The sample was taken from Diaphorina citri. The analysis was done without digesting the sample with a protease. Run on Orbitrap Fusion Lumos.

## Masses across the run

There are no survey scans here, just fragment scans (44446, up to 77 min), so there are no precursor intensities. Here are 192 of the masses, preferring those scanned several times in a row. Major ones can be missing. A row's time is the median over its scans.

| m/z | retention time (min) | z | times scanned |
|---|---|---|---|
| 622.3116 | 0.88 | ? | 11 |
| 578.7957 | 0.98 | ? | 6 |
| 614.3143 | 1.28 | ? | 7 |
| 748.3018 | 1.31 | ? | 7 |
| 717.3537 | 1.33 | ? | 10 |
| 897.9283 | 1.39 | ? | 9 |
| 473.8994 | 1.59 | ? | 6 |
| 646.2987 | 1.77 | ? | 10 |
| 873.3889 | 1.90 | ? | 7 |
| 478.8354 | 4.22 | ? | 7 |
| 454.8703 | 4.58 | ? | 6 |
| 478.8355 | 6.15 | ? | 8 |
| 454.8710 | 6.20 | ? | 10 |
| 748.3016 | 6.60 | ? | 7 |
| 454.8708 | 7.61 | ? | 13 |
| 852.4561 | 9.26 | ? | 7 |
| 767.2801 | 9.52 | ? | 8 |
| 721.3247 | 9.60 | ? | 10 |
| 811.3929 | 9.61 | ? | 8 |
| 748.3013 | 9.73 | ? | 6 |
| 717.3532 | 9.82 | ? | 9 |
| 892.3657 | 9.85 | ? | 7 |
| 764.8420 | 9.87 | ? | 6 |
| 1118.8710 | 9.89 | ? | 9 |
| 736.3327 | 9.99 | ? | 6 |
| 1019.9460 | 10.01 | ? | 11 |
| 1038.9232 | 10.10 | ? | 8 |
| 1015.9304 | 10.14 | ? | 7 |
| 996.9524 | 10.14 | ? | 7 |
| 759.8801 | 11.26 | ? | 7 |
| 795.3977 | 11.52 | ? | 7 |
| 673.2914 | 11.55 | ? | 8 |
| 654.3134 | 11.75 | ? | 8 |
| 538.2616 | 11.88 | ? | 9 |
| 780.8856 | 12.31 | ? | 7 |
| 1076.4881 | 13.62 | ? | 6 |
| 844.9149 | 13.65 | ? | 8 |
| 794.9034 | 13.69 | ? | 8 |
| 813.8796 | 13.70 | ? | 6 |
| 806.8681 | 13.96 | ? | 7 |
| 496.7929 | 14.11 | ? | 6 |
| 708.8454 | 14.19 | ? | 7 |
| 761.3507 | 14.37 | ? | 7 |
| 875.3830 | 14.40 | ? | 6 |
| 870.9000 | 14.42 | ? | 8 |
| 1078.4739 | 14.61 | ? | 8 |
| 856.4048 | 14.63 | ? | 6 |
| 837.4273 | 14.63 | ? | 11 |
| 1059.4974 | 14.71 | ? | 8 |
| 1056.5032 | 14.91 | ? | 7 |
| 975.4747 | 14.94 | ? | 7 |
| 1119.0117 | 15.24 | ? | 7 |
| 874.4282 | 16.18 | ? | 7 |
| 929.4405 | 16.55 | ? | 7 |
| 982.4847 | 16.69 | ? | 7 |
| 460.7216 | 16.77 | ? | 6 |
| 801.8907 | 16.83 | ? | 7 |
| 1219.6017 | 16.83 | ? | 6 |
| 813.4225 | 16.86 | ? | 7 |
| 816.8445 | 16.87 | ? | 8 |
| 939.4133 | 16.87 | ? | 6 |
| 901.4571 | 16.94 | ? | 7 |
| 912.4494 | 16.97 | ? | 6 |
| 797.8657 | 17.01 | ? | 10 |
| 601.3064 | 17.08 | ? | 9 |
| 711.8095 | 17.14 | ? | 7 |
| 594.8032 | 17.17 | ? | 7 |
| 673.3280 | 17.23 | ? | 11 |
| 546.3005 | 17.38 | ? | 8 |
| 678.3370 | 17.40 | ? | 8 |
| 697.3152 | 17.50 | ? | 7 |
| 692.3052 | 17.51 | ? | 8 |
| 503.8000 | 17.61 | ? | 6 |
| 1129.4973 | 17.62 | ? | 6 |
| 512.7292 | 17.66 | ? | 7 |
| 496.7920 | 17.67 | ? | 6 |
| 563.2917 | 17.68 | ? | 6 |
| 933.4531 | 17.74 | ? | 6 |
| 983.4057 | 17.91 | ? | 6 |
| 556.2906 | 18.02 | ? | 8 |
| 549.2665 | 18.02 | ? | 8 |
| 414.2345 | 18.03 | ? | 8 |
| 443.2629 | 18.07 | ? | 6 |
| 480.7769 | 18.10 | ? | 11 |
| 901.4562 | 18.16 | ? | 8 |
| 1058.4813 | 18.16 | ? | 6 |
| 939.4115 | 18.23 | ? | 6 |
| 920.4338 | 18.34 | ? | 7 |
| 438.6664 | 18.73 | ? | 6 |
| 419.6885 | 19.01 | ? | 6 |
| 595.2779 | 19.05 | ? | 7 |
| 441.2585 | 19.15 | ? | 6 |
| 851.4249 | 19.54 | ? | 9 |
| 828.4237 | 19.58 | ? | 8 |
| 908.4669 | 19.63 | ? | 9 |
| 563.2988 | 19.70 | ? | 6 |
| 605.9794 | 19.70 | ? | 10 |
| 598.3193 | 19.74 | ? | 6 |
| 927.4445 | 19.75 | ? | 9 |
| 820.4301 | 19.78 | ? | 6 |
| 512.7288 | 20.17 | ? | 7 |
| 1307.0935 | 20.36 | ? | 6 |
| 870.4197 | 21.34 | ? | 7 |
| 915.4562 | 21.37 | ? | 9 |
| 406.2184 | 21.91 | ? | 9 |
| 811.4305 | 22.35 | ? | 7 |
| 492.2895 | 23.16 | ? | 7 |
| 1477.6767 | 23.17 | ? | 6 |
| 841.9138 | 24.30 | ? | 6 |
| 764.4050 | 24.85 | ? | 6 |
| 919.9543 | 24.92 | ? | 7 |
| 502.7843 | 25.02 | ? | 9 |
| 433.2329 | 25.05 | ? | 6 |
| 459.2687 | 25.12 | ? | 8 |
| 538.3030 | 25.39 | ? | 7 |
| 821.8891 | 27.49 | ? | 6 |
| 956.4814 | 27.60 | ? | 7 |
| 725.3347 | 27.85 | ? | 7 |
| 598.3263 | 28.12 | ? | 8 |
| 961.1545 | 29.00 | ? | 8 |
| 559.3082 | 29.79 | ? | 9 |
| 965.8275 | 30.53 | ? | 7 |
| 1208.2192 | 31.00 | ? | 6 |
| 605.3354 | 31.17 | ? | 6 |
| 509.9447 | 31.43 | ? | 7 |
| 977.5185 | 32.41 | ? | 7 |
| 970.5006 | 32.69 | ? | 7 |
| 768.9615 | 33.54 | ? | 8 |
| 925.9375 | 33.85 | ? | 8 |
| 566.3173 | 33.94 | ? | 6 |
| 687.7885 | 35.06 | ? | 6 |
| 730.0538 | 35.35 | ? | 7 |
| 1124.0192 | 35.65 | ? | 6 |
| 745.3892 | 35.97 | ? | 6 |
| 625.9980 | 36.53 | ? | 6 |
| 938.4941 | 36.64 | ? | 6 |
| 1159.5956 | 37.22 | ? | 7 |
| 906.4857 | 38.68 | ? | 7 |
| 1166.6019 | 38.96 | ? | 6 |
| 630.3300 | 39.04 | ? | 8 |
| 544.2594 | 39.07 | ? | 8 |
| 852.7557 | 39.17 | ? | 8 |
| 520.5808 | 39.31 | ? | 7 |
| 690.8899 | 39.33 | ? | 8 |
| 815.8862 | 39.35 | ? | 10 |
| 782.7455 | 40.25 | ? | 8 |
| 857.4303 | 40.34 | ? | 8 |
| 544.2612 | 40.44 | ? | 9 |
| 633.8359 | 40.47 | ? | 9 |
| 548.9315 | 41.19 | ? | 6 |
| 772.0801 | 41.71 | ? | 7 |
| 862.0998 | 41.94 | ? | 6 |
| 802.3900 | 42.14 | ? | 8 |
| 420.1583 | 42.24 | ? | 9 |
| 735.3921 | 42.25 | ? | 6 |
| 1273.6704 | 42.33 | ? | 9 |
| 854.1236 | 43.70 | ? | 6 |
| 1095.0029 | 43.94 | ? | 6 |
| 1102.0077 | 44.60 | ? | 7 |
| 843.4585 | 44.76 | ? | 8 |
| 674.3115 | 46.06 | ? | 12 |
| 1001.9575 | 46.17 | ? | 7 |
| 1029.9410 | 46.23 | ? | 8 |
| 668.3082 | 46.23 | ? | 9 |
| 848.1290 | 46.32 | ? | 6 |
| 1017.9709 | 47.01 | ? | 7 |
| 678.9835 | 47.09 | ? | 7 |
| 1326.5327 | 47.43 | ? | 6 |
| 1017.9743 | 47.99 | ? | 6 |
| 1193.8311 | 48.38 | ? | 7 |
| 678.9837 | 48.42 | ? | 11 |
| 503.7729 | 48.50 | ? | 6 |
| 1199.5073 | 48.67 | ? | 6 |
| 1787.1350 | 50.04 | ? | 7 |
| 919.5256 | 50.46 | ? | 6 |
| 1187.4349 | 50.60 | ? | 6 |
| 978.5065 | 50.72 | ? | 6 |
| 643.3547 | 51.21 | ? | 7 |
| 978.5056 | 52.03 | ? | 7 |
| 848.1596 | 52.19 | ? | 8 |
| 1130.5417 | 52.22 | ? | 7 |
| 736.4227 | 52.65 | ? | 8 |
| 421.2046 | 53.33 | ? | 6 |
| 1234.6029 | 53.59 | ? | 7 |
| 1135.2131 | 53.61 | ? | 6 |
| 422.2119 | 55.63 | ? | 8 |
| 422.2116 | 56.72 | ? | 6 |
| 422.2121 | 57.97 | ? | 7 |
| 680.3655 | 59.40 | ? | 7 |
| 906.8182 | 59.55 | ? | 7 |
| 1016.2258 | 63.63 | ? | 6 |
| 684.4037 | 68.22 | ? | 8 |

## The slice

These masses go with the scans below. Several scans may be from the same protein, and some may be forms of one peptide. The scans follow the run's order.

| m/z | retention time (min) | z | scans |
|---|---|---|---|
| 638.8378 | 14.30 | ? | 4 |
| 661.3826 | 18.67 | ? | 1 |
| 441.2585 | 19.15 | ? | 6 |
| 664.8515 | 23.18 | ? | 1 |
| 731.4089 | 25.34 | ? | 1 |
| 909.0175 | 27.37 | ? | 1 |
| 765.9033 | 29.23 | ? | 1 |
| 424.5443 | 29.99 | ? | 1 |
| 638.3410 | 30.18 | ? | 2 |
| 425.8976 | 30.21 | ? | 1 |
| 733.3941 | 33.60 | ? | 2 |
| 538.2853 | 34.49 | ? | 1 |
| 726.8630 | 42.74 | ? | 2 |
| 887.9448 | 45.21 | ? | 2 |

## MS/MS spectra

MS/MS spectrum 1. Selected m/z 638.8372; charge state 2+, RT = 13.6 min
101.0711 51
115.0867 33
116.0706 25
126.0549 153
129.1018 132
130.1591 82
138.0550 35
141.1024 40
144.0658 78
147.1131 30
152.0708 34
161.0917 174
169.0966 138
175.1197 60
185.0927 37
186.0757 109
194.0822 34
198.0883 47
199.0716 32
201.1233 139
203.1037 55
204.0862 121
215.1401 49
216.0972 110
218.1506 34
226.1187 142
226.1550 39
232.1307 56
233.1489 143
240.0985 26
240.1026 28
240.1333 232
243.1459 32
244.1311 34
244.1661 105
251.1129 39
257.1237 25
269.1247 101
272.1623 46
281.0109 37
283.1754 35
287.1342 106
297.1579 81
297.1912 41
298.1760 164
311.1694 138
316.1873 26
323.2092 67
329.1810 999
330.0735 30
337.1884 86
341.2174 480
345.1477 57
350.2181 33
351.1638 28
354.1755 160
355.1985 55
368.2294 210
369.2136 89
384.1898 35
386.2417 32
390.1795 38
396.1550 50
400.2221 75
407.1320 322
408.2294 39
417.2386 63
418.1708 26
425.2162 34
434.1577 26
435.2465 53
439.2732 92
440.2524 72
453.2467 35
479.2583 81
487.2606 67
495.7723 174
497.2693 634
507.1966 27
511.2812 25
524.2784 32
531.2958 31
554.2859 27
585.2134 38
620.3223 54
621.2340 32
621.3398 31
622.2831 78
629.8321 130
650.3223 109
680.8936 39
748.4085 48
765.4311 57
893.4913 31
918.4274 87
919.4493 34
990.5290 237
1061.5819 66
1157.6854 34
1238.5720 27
Annotation:
y_1 +K 147.11
y_2 +P 244.17
y_3 +P 341.22
y_7 765.43
y_8 +Q 893.49
y_9 +P 990.53
y_9++ 495.77
y_10 +A 1061.58
y_10++ 531.30
b_2 +QS 216.10
b_3 +A 287.13
b_4 +P 384.19
y_1-H2O 129.10
y_2-H2O 226.16
y_3-H2O 323.21
y_7-NH3 748.41
y_9-NH3++ 487.26
b_2-H2O 198.09
b_2-NH3 199.07
b_3-H2O 269.12
b_6-H2O 622.28
b_9-H2O 918.43
a_1 101.07
p-H2O++ 629.83
int. APQ 297.16
int. PQQ 354.18
int. APQQ 425.22
int. PQQPAQ 650.32
Possible identities:
1. QSAPQQPAQPPK | 0.99
From: Proteoglycan 4-like (LOC103524980, A0A3Q0INY9)

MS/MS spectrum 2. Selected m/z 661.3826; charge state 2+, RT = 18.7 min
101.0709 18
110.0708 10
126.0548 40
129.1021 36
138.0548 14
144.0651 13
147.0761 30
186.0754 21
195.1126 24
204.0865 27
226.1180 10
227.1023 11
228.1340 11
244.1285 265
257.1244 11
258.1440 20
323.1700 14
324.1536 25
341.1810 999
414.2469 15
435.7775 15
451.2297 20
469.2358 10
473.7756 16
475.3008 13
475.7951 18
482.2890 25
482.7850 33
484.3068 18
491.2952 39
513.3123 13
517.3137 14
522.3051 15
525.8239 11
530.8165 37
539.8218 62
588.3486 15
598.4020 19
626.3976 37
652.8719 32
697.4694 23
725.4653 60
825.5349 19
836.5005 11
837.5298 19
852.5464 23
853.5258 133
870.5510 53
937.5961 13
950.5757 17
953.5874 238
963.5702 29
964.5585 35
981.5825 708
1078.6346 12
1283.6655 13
Annotation:
y_1 +Q 147.08
y_2 +P 244.13
y_3 +P 341.18
y_4 +Q 469.24
b_2 +EK 258.14
b_3 +R 414.25
b_4 +V 513.31
b_5 +I 626.40
b_6 +V 725.47
b_7 +Q 853.53
b_8 +Q 981.58
b_8++ 491.30
b_9 +P 1078.63
b_9++ 539.82
b_10++ +P 588.35
y_2-H2O 226.12
y_2-NH3 227.10
y_3-H2O 323.17
y_3-NH3 324.15
y_4-H2O 451.23
b_7-NH3 836.50
b_8-H2O 963.57
b_8-NH3 964.56
b_8-H2O++ 482.29
b_8-NH3++ 482.79
b_9-H2O++ 530.82
a_5 598.40
a_6 697.47
a_8 953.59
p-NH3++ 652.87
int. PP 195.11
int. VQ 228.13
int. QQ 257.12
Imm-Q 101.07
Possible identities:
1. EKRVIVQQPPQ | 0.98
From: Proteoglycan 4-like (LOC103524980, A0A3Q0INY9)

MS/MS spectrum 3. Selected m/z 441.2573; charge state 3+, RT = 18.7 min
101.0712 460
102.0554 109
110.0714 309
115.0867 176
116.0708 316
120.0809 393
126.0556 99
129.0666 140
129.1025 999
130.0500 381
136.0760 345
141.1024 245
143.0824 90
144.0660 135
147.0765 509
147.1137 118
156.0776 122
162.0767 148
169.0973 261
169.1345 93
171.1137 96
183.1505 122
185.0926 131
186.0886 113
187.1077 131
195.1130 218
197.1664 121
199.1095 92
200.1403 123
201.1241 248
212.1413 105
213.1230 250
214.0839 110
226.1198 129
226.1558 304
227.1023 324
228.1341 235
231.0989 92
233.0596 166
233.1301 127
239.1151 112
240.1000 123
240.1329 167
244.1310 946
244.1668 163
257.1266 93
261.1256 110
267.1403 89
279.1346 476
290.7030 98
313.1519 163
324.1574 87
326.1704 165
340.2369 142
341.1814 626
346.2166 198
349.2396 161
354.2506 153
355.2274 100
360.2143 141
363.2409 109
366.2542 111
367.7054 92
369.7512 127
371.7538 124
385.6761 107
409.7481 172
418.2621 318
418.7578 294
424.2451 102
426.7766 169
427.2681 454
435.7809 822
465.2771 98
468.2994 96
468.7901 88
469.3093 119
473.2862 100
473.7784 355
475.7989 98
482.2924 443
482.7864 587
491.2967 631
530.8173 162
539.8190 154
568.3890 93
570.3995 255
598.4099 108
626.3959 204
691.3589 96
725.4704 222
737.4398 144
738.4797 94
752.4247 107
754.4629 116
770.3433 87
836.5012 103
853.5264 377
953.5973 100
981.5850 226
The same neutral mass as scan 2, at another charge and at about the same time. Recurring here: scan 2's b_6, b_7, b_8, b_8++, b_9++, y_1, y_2 and y_3.
Annotation:
y_1 +Q 147.08
y_2 +P 244.13
y_3 +P 341.18
b_5 626.40
b_6 +V 725.47
b_6++ 363.24
b_7 +Q 853.53
b_7++ 427.27
b_8 +Q 981.59
b_8++ 491.30
b_9++ +P 539.82
y_1-H2O 129.07
y_1-NH3 130.05
y_2-H2O 226.12
y_2-NH3 227.10
y_3-NH3 324.16
b_2-H2O 240.13
b_3-NH3++ 199.11
b_7-NH3 836.50
b_7-H2O++ 418.26
b_7-NH3++ 418.76
b_8-H2O++ 482.29
b_8-NH3++ 482.79
b_9-H2O++ 530.82
a_1 102.06
Imm-Q 101.07
Possible identities:
1. EKRVIVQQPPQ | 0.55
2. KERVIVQQPPQ | 0.40
The peaks leave doubt about the order of one residue pair.
From: Proteoglycan 4-like (LOC103524980, A0A3Q0INY9), if the peptide is right

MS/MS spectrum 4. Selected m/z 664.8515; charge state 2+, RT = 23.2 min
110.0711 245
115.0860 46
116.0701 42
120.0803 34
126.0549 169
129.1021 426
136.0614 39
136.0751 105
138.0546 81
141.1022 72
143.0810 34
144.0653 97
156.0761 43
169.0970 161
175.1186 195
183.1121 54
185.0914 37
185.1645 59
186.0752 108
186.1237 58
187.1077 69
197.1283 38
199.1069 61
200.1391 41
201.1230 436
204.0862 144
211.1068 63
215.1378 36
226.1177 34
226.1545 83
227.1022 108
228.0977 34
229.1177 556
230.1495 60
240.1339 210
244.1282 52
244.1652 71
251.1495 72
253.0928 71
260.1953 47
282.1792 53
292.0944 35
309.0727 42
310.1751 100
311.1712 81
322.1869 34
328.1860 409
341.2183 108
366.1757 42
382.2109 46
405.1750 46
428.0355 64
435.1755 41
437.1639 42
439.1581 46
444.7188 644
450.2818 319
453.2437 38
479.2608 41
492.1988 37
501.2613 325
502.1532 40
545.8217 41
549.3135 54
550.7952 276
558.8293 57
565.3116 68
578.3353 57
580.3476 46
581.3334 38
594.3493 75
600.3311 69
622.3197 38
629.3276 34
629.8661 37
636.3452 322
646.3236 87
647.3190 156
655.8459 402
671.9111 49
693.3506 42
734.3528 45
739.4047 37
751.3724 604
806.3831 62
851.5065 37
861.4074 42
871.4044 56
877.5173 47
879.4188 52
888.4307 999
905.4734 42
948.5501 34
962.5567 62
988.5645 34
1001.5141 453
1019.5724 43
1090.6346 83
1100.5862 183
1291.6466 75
Annotation:
y_1 +R 175.12
y_2 +F 322.19
y_3 +K 450.28
y_4 +D 565.31
y_5 +A 636.35
y_6 +D 751.37
y_7 +H 888.43
y_7++ 444.72
y_8 +I 1001.51
y_8++ 501.26
y_9 +V 1100.59
y_9++ 550.80
y_10++ +V 600.33
b_2 +EV 229.12
b_3 +V 328.19
b_6 +IHD 693.35
b_8 +AD 879.42
y_6-NH3 734.35
y_7-NH3 871.40
b_2-H2O 211.11
b_3-H2O 310.18
b_8-H2O 861.41
a_2 201.12
p-H2O++ 655.85
int. DK 244.13
int. IH 251.15
int. HD 253.09
int. IHD 366.18
int. HDAD 439.16
Imm-H 110.07
Imm-F 120.08
Possible identities:
1. EVVIHDADKFR | 0.99
From: Proteoglycan 4-like (LOC103524980, A0A3Q0INY9)

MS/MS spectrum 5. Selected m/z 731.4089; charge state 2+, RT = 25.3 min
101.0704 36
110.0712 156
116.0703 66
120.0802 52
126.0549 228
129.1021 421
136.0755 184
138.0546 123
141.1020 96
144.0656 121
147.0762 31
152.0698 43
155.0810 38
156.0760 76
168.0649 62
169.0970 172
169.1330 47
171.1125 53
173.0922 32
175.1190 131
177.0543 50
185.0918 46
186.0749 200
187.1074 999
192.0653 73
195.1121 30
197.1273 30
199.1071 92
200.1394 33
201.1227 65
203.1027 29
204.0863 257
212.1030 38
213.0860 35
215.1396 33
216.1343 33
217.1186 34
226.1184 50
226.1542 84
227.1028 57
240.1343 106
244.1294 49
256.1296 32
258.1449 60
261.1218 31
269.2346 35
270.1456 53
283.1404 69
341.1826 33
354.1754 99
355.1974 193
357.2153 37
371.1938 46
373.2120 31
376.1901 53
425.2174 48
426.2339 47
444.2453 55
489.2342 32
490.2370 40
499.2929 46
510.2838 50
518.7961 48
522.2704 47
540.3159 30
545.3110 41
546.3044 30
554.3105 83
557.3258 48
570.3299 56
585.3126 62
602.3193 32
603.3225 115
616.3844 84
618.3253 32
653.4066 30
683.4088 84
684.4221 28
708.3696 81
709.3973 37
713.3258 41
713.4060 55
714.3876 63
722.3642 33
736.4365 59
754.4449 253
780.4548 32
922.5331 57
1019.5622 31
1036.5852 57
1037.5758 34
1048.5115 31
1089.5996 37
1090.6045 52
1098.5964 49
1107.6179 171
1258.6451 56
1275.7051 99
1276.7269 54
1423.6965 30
Annotation:
y_2 +PA 187.11
y_3 +A 258.14
y_4 +P 355.20
y_5 +A 426.23
y_8 +PAN 708.37
y_12++ 546.30
b_2 +TP 199.11
b_3 +A 270.15
b_4 +T 371.19
b_5 +K 499.29
b_6 +A 570.33
b_7 +L 683.41
b_8 +A 754.44
b_10 +PA 922.53
b_11 +N 1036.59
b_11++ 518.80
b_12 +A 1107.62
b_12++ 554.31
b_14 +PA 1275.71
y_2-H2O 169.10
y_3-H2O 240.13
b_8-H2O 736.44
b_11-NH3 1019.56
b_11-NH3++ 510.28
b_12-H2O 1089.60
b_12-NH3 1090.60
b_12-H2O++ 545.31
a_2 171.11
int. PAN 283.14
int. APAN 354.18
int. PANAPA 522.27
Possible identities:
1. TPATKALAPANAPAPA | 0.99
From: Proteoglycan 4-like (LOC103524980, A0A3Q0INY9)

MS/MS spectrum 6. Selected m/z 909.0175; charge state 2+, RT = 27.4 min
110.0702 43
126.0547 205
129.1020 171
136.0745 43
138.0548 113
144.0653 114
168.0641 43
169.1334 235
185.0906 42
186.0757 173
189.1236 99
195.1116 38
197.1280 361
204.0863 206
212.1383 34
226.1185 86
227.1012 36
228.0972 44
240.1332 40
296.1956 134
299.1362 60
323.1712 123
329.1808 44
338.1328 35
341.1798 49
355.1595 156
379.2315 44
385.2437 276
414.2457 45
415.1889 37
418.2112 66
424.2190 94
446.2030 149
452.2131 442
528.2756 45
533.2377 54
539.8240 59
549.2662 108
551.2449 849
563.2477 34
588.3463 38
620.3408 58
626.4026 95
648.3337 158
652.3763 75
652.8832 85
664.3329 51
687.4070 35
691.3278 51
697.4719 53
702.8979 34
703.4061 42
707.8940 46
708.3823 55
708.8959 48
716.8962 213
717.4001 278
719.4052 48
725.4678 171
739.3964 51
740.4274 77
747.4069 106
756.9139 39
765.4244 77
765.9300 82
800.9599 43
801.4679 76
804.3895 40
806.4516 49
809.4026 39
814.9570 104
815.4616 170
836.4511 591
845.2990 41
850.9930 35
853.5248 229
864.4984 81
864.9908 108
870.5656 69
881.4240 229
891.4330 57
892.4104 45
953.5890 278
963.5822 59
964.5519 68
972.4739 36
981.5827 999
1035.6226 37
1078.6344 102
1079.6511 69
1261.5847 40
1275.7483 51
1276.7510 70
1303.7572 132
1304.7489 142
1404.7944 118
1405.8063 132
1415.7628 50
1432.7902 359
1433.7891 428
Compared with scan 2, the neutral mass is about 495.27 Da heavier. Shared peaks include that scan's b_3, b_5, b_6, b_7, b_8, b_9, b_9++ and b_10++. Moved by the same mass: scan 2's y_2 to 739.40 (y_7 here), y_3 to 836.45 (y_8 here).
Annotation:
y_2 +VA 189.12
y_4 +PV 385.24
y_7 +PQE 739.40
y_8 +P 836.45
b_3 +EKR 414.25
b_5 +VI 626.40
b_6 +V 725.47
b_7 +Q 853.52
b_8 +Q 981.58
b_9 +P 1078.63
b_9++ 539.82
b_10++ +P 588.35
b_11 +Q 1303.76
b_11++ 652.38
b_12 +E 1432.79
b_12++ 716.90
b_13++ +P 765.42
b_14++ +V 814.96
b_15++ +V 864.50
b_2-H2O 240.13
b_8-H2O 963.58
b_8-NH3 964.55
b_12-NH3 1415.76
b_12-H2O++ 707.89
b_12-NH3++ 708.38
b_13-NH3++ 756.91
b_14-NH3++ 806.45
a_6 697.47
a_8 953.59
a_11 1275.75
a_12 1404.79
int. PVV 296.20
int. QPP 323.17
int. PQE 355.16
int. PPQE 452.21
int. PPQEP 549.27
int. PPQEPV 648.33
b_11++ 13C 652.88
b_12++ 13C 717.40
b_13++ 13C 765.93
b_14++ 13C 815.46
a_11 13C 1276.75
a_12 13C 1405.81
b_12 13C 1433.79
Possible identities:
1. EKRVIVQQPPQEPVVA | 0.98
From: Proteoglycan 4-like (LOC103524980, A0A3Q0INY9)

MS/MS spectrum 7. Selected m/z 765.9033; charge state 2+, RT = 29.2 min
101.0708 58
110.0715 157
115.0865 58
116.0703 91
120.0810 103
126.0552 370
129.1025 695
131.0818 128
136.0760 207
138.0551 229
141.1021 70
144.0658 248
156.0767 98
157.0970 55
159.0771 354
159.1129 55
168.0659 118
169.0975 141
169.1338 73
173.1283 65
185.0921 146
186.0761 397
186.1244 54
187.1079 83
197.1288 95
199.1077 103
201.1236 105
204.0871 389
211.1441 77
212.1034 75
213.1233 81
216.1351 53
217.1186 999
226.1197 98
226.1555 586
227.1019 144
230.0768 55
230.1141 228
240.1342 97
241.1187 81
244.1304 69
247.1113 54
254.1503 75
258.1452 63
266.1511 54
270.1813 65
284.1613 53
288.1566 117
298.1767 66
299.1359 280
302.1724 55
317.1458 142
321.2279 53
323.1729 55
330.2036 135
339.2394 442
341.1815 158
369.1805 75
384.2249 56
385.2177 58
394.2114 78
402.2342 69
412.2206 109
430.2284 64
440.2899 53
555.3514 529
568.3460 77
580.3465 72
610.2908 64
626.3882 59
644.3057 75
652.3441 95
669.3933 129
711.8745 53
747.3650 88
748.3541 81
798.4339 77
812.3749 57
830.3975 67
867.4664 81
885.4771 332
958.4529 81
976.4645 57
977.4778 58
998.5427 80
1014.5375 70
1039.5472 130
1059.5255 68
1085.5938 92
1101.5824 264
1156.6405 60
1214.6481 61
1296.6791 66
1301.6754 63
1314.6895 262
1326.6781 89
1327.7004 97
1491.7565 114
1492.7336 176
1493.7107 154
Annotation:
y_2 +PT 217.12
y_3 +L 330.20
y_5 +PK 555.35
y_9 1014.54
y_10 +S 1101.58
y_11 +L 1214.65
b_2 +SA 159.08
b_3 +A 230.11
b_4 +S 317.15
b_5 +L 430.23
b_10 976.46
b_13 +PKL 1314.69
y_2-H2O 199.11
y_4-H2O 440.29
y_7-NH3++ 384.22
b_3-H2O 212.10
b_4-H2O 299.14
b_5-H2O 412.22
b_9-H2O 830.40
b_10-H2O 958.45
b_13-H2O 1296.68
a_2 131.08
a_5 402.23
int. SLS 288.16
int. PKL 339.24
Imm-Q 101.07
Possible identities:
1. SAASLSETTQPKLPT | 0.99
From: Proteoglycan 4-like (LOC103524980, A0A3Q0INY9)

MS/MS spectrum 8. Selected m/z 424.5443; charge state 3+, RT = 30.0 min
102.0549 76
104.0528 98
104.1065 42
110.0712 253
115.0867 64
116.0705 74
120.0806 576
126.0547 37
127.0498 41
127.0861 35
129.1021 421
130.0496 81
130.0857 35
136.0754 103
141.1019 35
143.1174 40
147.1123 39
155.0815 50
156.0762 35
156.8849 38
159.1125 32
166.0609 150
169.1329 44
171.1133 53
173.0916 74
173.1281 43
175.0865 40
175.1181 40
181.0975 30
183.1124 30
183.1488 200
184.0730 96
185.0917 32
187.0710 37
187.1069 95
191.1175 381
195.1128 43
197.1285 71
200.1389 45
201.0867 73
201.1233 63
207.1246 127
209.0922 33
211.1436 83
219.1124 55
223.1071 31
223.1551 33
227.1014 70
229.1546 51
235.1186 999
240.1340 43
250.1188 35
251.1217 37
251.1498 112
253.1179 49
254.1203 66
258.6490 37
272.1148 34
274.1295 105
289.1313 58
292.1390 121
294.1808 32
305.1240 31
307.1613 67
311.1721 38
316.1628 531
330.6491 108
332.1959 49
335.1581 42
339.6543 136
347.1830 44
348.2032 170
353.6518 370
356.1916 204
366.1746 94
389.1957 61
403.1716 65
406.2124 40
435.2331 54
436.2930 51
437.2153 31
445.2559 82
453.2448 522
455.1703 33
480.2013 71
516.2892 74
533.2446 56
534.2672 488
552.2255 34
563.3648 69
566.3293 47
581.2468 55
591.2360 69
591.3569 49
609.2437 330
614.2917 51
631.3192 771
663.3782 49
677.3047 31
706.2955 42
Annotation:
y_3 +HLS 356.19
y_4 +P 453.24
y_5 +L 566.33
y_6 +P 663.38
y_6++ 332.20
b_2 +GP 155.08
b_3 +H 292.14
b_5 +MG 480.20
b_6 +E 609.24
b_6++ 305.12
b_7 +P 706.30
b_7++ 353.65
y_2-H2O 201.12
y_4-H2O 435.23
b_3-H2O 274.13
b_6-H2O 591.24
a_2 127.09
a_6 581.25
int. LPH 348.20
int. PLPH 445.26
int. HMGE 455.17
int. PHMGE 552.23
Imm-E 102.05
Imm-M 104.05
Imm-H 110.07
Possible identities:
1. GPHMGEPLPHLS | 0.99
From: Proteoglycan 4-like (LOC103524980, A0A3Q0INY9)

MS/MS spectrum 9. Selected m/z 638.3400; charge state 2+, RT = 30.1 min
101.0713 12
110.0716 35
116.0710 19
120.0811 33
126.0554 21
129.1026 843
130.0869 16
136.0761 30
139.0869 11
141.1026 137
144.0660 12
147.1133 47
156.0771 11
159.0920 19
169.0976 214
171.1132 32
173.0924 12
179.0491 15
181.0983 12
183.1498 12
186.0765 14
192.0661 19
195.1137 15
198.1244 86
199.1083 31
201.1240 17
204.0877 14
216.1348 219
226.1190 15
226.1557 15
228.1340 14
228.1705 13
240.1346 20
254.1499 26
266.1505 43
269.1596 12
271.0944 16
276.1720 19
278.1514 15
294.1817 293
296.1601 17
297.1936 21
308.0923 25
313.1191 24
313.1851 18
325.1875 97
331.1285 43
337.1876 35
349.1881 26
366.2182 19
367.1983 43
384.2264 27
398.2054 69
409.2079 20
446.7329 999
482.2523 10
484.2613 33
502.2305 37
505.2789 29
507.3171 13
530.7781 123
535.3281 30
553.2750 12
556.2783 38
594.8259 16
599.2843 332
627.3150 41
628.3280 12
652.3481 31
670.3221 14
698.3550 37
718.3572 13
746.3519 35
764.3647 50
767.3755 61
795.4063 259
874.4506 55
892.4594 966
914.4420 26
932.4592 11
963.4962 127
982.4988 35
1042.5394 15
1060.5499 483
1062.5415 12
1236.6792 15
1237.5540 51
Annotation:
y_1 +K 147.11
y_2 +F 294.18
y_3 +D 409.21
y_4 +F 556.28
y_5 +A 627.32
y_6 +A 698.36
y_7 +P 795.41
y_7++ 398.21
y_8 +P 892.46
y_8++ 446.73
y_9 +A 963.50
y_9++ 482.25
y_10 +P 1060.55
y_10++ 530.78
y_11++ +K 594.83
b_2 +SK 216.13
b_3 +P 313.19
b_4 +A 384.23
b_7++ +PPA 325.19
b_10 +AFD 982.50
y_1-H2O 129.10
y_1-NH3 130.09
y_2-H2O 276.17
y_8-H2O 874.45
y_10-H2O 1042.54
b_2-H2O 198.12
b_2-NH3 199.11
b_3-NH3 296.16
b_4-H2O 366.22
b_4-NH3 367.20
int. PA-CO 141.10
int. PA 169.10
int. PP 195.11
int. KP 226.16
int. PAA 240.13
int. PAP 266.15
int. KPA 297.19
int. APPA 337.19
int. PAAFD 502.23
int. PAPPAA 505.28
int. PPAAFD 599.28
Imm-F 120.08
Possible identities:
1. SKPAPPAAFDFK | 0.99
From: Proteoglycan 4-like (LOC103524980, A0A3Q0INY9)

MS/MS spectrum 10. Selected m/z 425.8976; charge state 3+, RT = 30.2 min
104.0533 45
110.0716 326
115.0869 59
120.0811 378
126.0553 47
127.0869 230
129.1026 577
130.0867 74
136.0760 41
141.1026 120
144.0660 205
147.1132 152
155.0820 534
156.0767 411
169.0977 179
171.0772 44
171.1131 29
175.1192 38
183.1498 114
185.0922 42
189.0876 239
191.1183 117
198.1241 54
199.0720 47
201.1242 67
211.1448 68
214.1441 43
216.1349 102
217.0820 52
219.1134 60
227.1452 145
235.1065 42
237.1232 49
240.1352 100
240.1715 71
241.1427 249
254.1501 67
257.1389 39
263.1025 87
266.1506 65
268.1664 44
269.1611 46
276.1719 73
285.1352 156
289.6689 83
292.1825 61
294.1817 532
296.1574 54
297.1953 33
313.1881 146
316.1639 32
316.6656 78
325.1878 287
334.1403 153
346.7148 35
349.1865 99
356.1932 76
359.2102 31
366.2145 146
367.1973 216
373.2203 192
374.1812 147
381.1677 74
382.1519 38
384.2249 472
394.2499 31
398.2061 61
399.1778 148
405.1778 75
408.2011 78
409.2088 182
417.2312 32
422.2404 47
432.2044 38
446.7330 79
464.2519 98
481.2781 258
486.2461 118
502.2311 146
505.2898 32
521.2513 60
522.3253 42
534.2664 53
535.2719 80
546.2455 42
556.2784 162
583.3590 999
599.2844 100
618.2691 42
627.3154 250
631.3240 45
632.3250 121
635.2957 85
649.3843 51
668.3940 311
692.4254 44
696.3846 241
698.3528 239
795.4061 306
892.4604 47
Same neutral mass as scan 9, at another charge and at about the same time. The peaks in common include that scan's y_3, y_4, y_5, y_6, y_7, y_7++, y_8 and y_8++.
Annotation:
y_1 +K 147.11
y_2 +F 294.18
y_3 +D 409.21
y_4 +F 556.28
y_5 +A 627.32
y_6 +A 698.35
y_7 +P 795.41
y_7++ 398.21
y_8 +P 892.46
y_8++ 446.73
b_2 +SK 216.13
b_3 +P 313.19
b_4 +A 384.22
b_5 +P 481.28
b_5++ 241.14
b_6++ +P 289.67
b_7++ +A 325.19
y_1-H2O 129.10
y_1-NH3 130.09
y_2-H2O 276.17
b_2-H2O 198.12
b_3-NH3 296.16
b_4-H2O 366.21
b_4-NH3 367.20
b_5-NH3 464.25
int. PAA 240.14
int. PAP 266.15
int. KPA 297.20
int. AFD 334.14
int. AAFD 405.18
int. PAAFD 502.23
int. PPAAFD 599.28
Imm-F 120.08
Possible identities:
1. SKPAPPAAFDFK | 0.99
From: Proteoglycan 4-like (LOC103524980, A0A3Q0INY9)

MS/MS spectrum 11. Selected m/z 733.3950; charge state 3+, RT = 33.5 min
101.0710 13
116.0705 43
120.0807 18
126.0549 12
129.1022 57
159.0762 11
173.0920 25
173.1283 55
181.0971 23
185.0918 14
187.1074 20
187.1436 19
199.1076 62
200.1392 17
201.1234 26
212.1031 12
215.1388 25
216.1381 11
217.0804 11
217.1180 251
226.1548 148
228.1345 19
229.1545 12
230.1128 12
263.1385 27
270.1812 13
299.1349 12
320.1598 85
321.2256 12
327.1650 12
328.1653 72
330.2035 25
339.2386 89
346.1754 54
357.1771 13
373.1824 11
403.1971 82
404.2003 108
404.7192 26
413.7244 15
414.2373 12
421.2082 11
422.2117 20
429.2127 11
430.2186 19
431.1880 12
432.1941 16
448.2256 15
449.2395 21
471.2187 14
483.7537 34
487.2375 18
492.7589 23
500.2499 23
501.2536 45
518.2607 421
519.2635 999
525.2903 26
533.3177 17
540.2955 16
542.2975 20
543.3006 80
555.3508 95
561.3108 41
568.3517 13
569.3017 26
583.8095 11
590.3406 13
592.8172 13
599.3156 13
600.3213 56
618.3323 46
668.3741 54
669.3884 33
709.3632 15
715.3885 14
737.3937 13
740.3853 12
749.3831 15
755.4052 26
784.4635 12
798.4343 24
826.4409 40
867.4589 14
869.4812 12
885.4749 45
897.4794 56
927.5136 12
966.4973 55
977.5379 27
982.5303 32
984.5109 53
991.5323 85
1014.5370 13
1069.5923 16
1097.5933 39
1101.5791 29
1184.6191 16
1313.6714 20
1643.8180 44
Relative to scan 7, this peptide measures about 667.37 Da heavier. Recurring here: that scan's y_2, y_3, y_5, y_9 and y_10. Moved by the same mass: that scan's b_2 to 826.44 (b_8 here), b_3 to 897.48 (b_9 here), b_4 to 984.51 (b_10 here), b_5 to 1097.59 (b_11 here), b_10 to 1643.82 (b_16 here).
Annotation:
y_2 +PT 217.12
y_3 +L 330.20
y_5 +PK 555.35
y_7 +TQ 784.46
y_9 +ET 1014.54
y_10 +S 1101.58
b_3 +SRE 373.18
b_5 +PV 569.30
b_6 +V 668.37
b_7 +S 755.41
b_8 +A 826.44
b_8++ 413.72
b_9 +A 897.48
b_9++ 449.24
b_10 +S 984.51
b_10++ 492.76
b_11 +L 1097.59
b_12 +S 1184.62
b_12++ 592.82
b_13 +E 1313.67
b_16 +TTQ 1643.82
b_19++ +PKL 991.53
y_2-H2O 199.11
y_11-NH3++ 599.32
b_7-H2O 737.39
b_8-H2O++ 404.72
b_10-H2O 966.50
b_10-H2O++ 483.75
b_11-H2O++ 540.30
b_12-H2O++ 583.81
b_15-H2O++ 749.38
b_19-H2O++ 982.53
a_9 869.48
int. SAA-H2O 212.10
int. SAA 230.11
int. TQP 327.17
int. PKL 339.24
Imm-Q 101.07
Possible identities:
1. SREPVVSAASLSETTQPKLPT | 0.99
From: Proteoglycan 4-like (LOC103524980, A0A3Q0INY9)

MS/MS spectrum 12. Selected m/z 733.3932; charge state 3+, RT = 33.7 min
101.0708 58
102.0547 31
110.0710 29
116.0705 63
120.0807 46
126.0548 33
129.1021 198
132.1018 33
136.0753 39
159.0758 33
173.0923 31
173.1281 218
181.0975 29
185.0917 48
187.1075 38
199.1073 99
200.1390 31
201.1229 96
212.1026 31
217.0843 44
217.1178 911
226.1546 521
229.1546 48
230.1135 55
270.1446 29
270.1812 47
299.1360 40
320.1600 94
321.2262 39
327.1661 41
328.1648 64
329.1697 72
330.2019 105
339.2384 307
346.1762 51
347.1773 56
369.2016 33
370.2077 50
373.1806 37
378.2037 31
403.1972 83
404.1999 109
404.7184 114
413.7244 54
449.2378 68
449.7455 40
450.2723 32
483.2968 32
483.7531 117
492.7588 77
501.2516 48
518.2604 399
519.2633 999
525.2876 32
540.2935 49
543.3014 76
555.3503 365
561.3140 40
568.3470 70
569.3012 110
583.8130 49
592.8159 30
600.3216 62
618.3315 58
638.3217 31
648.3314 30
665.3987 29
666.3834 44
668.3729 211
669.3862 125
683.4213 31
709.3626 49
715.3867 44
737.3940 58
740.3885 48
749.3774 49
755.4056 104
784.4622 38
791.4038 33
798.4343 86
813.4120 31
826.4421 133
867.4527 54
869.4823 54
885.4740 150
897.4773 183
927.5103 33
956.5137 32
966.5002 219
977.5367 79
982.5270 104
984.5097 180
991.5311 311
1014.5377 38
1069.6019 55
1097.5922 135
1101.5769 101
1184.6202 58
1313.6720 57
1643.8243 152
The same precursor as scan 11 and at about the same time. Shared peaks include that scan's b_16, b_19++, y_2, y_3, y_5, y_7, y_9 and y_10.
Annotation:
y_2 +PT 217.12
y_3 +L 330.20
y_5 +PK 555.35
y_7 +TQ 784.46
y_9 +ET 1014.54
y_10 +S 1101.58
b_3 +SRE 373.18
b_5 +PV 569.30
b_6 +V 668.37
b_7 +S 755.41
b_7++ 378.20
b_8 +A 826.44
b_8++ 413.72
b_9 +A 897.48
b_9++ 449.24
b_10 +S 984.51
b_10++ 492.76
b_11 +L 1097.59
b_12 +S 1184.62
b_12++ 592.82
b_13 +E 1313.67
b_16 +TTQ 1643.82
b_19++ +PKL 991.53
y_1-H2O 102.05
y_2-H2O 199.11
y_6-H2O 665.40
y_6-NH3 666.38
b_7-H2O 737.39
b_7-H2O++ 369.20
b_8-H2O++ 404.72
b_10-H2O 966.50
b_10-H2O++ 483.75
b_11-H2O++ 540.29
b_12-H2O++ 583.81
b_13-H2O++ 648.33
b_15-H2O++ 749.38
b_16-H2O++ 813.41
b_19-H2O++ 982.53
a_9 869.48
a_10 956.51
a_11 1069.60
int. SA 159.08
int. SL-CO 173.13
int. VS 187.11
int. SL 201.12
int. TQ-H2O 212.10
int. PK 226.15
int. TQ 230.11
int. TQP 327.17
int. PKL 339.24
Imm-Q 101.07
Possible identities:
1. SREPVVSAASLSETTQPKLPT | 0.99
From: Proteoglycan 4-like (LOC103524980, A0A3Q0INY9)

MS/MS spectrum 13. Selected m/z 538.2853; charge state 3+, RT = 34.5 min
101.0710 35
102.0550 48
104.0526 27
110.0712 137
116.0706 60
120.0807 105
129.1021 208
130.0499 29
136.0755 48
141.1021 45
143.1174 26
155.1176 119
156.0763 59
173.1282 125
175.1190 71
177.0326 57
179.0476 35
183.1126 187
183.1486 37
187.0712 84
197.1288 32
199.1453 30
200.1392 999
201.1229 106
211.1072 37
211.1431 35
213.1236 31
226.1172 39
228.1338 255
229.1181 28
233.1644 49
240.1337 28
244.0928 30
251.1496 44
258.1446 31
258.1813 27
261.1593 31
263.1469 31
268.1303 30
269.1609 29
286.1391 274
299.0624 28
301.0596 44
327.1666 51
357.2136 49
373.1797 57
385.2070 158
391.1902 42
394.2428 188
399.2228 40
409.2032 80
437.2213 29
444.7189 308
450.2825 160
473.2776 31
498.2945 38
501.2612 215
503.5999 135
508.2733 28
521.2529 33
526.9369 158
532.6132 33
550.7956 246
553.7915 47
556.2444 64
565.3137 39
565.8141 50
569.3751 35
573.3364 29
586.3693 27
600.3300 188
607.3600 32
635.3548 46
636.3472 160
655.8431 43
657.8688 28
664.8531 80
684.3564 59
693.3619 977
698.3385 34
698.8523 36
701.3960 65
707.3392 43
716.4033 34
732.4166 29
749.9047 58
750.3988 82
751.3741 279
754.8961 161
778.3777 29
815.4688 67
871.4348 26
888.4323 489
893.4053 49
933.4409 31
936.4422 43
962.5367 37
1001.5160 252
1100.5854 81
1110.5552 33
Against scan 4, the neutral mass is about 284.15 Da heavier. The peaks in common include that scan's y_6, y_7, y_7++, y_8, y_8++, y_9, y_9++ and y_10++.
Annotation:
y_1 +R 175.12
y_3 +KF 450.28
y_4 +D 565.31
y_5 +A 636.35
y_6 +D 751.37
y_7 +H 888.43
y_7++ 444.72
y_8 +I 1001.52
y_8++ 501.26
y_9 +V 1100.59
y_9++ 550.80
y_10++ +V 600.33
y_11++ +E 664.85
y_12++ +G 693.36
y_13++ +L 749.90
b_2 +NL 228.13
y_11-H2O++ 655.84
y_12-H2O++ 684.36
b_2-NH3 211.11
b_3-NH3 268.13
a_2 200.14
p-NH3+++ 532.61
int. GE 187.07
int. VV 199.15
int. EV-CO 201.12
int. EV 229.12
int. IH 251.15
int. GEV 286.14
int. GEVV 385.21
int. LGEV 399.22
Imm-E 102.06
Imm-H 110.07
Imm-F 120.08
Possible identities:
1. NLGEVVIHDADKFR | 0.99
From: Proteoglycan 4-like (LOC103524980, A0A3Q0INY9)

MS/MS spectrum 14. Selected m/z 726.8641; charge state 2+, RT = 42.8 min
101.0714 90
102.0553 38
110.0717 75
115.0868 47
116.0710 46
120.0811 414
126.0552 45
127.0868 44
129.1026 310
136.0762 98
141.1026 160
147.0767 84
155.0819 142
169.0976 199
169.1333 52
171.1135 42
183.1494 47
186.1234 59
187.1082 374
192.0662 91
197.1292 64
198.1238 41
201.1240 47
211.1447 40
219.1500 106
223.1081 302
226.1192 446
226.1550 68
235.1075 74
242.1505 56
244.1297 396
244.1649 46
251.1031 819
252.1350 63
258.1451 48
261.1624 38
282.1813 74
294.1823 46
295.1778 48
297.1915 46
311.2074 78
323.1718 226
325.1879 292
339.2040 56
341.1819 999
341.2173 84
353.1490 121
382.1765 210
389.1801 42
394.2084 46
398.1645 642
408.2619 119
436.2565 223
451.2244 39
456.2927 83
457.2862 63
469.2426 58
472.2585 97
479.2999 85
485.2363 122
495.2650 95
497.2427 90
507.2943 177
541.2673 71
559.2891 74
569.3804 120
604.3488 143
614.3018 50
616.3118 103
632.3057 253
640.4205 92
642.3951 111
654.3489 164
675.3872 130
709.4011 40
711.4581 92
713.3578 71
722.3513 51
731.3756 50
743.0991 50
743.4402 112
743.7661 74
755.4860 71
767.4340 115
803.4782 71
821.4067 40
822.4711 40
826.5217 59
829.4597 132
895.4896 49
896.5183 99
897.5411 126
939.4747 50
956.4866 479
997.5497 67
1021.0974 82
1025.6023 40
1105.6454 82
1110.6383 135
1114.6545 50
Annotation:
y_1 +Q 147.08
y_2 +P 244.13
y_3 +P 341.18
y_5 +SG 485.24
y_6 +F 632.31
y_7 +V 731.38
y_9 +PQ 956.49
b_2 +SY 251.10
b_4 +FV 497.24
b_6 +PQ 722.35
y_2-H2O 226.12
y_3-H2O 323.17
y_7-H2O 713.36
a_2 223.11
a_4 469.24
int. GPP 252.14
int. VPQ 325.19
int. FSGP 389.18
int. FVPQ 472.26
int. PQVFS 559.29
int. PQVFSG 616.31
Imm-Q 101.07
Imm-F 120.08
Imm-Y 136.08
Possible identities:
1. SYFVPQVFSGPPQ | 0.99
From: Proteoglycan 4-like (LOC103524980, A0A3Q0INY9)

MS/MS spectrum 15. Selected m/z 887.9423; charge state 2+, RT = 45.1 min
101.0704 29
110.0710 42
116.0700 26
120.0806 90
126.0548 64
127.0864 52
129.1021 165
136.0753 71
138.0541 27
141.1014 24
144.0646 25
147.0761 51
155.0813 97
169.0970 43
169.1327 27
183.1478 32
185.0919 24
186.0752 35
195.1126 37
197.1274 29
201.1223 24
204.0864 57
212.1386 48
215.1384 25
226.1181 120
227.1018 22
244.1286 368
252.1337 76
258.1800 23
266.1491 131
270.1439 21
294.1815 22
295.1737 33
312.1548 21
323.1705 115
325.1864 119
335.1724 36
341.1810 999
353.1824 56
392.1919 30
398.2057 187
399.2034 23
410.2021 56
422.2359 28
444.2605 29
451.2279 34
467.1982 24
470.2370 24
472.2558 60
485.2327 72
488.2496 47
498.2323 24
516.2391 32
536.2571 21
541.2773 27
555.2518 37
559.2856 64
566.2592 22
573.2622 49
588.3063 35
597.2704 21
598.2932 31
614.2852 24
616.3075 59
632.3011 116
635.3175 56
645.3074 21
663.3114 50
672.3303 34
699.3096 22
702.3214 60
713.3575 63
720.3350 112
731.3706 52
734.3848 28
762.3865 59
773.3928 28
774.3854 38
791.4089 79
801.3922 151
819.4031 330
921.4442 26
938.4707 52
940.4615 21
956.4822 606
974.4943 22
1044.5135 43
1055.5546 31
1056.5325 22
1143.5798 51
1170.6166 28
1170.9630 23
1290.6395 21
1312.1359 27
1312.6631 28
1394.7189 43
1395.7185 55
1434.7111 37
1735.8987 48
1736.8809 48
Against scan 14, this peptide measures about 322.16 Da heavier. Shared peaks include scan 14's y_1, y_2, y_3, y_5, y_6, y_7 and y_9. Shifted by that mass: that scan's b_2 to 573.26 (b_6 here), b_4 to 819.40 (b_8 here), b_6 to 1044.51 (b_10 here).
Annotation:
y_1 +Q 147.08
y_2 +P 244.13
y_3 +P 341.18
y_4 +G 398.21
y_5 +S 485.23
y_6 +F 632.30
y_7 +V 731.37
y_9 +PQ 956.48
y_10 +V 1055.55
b_2 +GP 155.08
b_3 +P 252.13
b_4 +A 323.17
b_5 +S 410.20
b_6 +Y 573.26
b_7 +F 720.34
b_8 +V 819.40
b_10 +PQ 1044.51
b_11 +V 1143.58
b_12 +F 1290.64
b_14 +SG 1434.71
y_2-H2O 226.12
y_2-NH3 227.10
y_7-H2O 713.36
y_9-H2O 938.47
b_5-H2O 392.19
b_6-H2O 555.25
b_7-H2O 702.32
b_8-H2O 801.39
a_2 127.09
a_4 295.17
a_8 791.41
int. PA-CO 141.10
int. PA 169.10
int. VP-CO 169.13
int. PP 195.11
int. VP 197.13
int. PPA 266.15
int. VPQ 325.19
int. PPAS 353.18
int. FVPQ 472.26
int. PQVFS 559.29
int. PASYF 566.26
int. PQVFSG 616.31
int. PPASYF 663.31
Imm-Q 101.07
Imm-F 120.08
Imm-Y 136.08
Possible identities:
1. GPPASYFVPQVFSGPPQ | 0.99
From: Proteoglycan 4-like (LOC103524980, A0A3Q0INY9)

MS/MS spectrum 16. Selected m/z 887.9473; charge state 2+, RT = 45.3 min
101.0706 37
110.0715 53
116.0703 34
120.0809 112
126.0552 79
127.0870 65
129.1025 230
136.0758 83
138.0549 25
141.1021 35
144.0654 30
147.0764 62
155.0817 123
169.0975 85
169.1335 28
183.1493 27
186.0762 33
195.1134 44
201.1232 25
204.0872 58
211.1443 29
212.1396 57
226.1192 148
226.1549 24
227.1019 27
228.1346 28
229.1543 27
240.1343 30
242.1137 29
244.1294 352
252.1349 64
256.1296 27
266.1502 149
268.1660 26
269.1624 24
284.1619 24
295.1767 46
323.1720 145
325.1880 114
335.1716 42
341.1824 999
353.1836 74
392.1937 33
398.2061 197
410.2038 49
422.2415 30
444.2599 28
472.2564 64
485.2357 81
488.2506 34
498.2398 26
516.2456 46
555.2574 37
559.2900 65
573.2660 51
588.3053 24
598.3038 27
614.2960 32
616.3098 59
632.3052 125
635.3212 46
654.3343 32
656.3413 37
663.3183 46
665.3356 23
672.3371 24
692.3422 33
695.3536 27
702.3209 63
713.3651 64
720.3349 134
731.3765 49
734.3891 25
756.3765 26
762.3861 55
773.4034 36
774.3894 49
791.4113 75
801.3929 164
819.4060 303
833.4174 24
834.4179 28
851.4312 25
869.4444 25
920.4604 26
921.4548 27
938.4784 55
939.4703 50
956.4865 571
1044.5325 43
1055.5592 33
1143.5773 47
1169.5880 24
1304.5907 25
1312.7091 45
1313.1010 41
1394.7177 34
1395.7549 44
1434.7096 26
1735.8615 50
Same precursor as scan 15 and at about the same time. Recurring here: scan 15's y_2, y_3, y_4, y_5, y_6, y_7, y_9 and y_10.
Annotation:
y_1 +Q 147.08
y_2 +P 244.13
y_3 +P 341.18
y_4 +G 398.21
y_5 +S 485.24
y_6 +F 632.31
y_7 +V 731.38
y_9 +PQ 956.49
y_10 +V 1055.56
b_2 +GP 155.08
b_3 +P 252.13
b_4 +A 323.17
b_5 +S 410.20
b_6 +Y 573.27
b_7 +F 720.33
b_8 +V 819.41
b_11 +PQV 1143.58
b_14 +FSG 1434.71
y_2-H2O 226.12
y_2-NH3 227.10
y_6-H2O 614.30
y_7-H2O 713.37
y_9-H2O 938.48
b_5-H2O 392.19
b_6-H2O 555.26
b_7-H2O 702.32
b_8-H2O 801.39
a_2 127.09
a_4 295.18
a_7 692.34
a_8 791.41
int. PA-CO 141.10
int. PA 169.10
int. PP 195.11
int. QV 228.13
int. SGP 242.11
int. PAS 256.13
int. PPA 266.15
int. VPQ 325.19
int. PPAS 353.18
int. FVPQ 472.26
int. PPASY 516.25
int. PQVFS 559.29
int. PQVFSG 616.31
int. PPASYF 663.32
int. PASYFV 665.34
Imm-Q 101.07
Imm-F 120.08
Imm-Y 136.08
Possible identities:
1. GPPASYFVPQVFSGPPQ | 0.99
From: Proteoglycan 4-like (LOC103524980, A0A3Q0INY9)

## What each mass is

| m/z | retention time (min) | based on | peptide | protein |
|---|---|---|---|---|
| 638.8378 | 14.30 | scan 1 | QSAPQQPAQPPK | Proteoglycan 4-like (A0A3Q0INY9) |
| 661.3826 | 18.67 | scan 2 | EKRVIVQQPPQ | Proteoglycan 4-like (A0A3Q0INY9) |
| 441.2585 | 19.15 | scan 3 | EKRVIVQQPPQ (uncertain) | Proteoglycan 4-like (A0A3Q0INY9), if the peptide is right |
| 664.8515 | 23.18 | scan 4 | EVVIHDADKFR | Proteoglycan 4-like (A0A3Q0INY9) |
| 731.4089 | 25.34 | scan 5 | TPATKALAPANAPAPA | Proteoglycan 4-like (A0A3Q0INY9) |
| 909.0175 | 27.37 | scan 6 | EKRVIVQQPPQEPVVA | Proteoglycan 4-like (A0A3Q0INY9) |
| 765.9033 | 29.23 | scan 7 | SAASLSETTQPKLPT | Proteoglycan 4-like (A0A3Q0INY9) |
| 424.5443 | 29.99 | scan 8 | GPHMGEPLPHLS | Proteoglycan 4-like (A0A3Q0INY9) |
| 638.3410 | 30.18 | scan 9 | SKPAPPAAFDFK | Proteoglycan 4-like (A0A3Q0INY9) |
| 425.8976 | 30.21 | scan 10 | SKPAPPAAFDFK | Proteoglycan 4-like (A0A3Q0INY9) |
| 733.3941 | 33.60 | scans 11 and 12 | SREPVVSAASLSETTQPKLPT | Proteoglycan 4-like (A0A3Q0INY9) |
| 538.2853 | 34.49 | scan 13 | NLGEVVIHDADKFR | Proteoglycan 4-like (A0A3Q0INY9) |
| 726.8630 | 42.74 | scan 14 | SYFVPQVFSGPPQ | Proteoglycan 4-like (A0A3Q0INY9) |
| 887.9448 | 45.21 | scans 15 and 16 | GPPASYFVPQVFSGPPQ | Proteoglycan 4-like (A0A3Q0INY9) |

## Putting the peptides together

- Scans 1, 2, 4, 5, 6, 7, 8, 9, 10, 11, 12, 13, 14, 15 and 16: 12 peptides of Proteoglycan 4-like (LOC103524980, A0A3Q0INY9). These scans cover residues 100-116, 174-185, 216-264, 403-418, 431-442 and 446-459 of its 533 residues. Scan 3 may belong here too.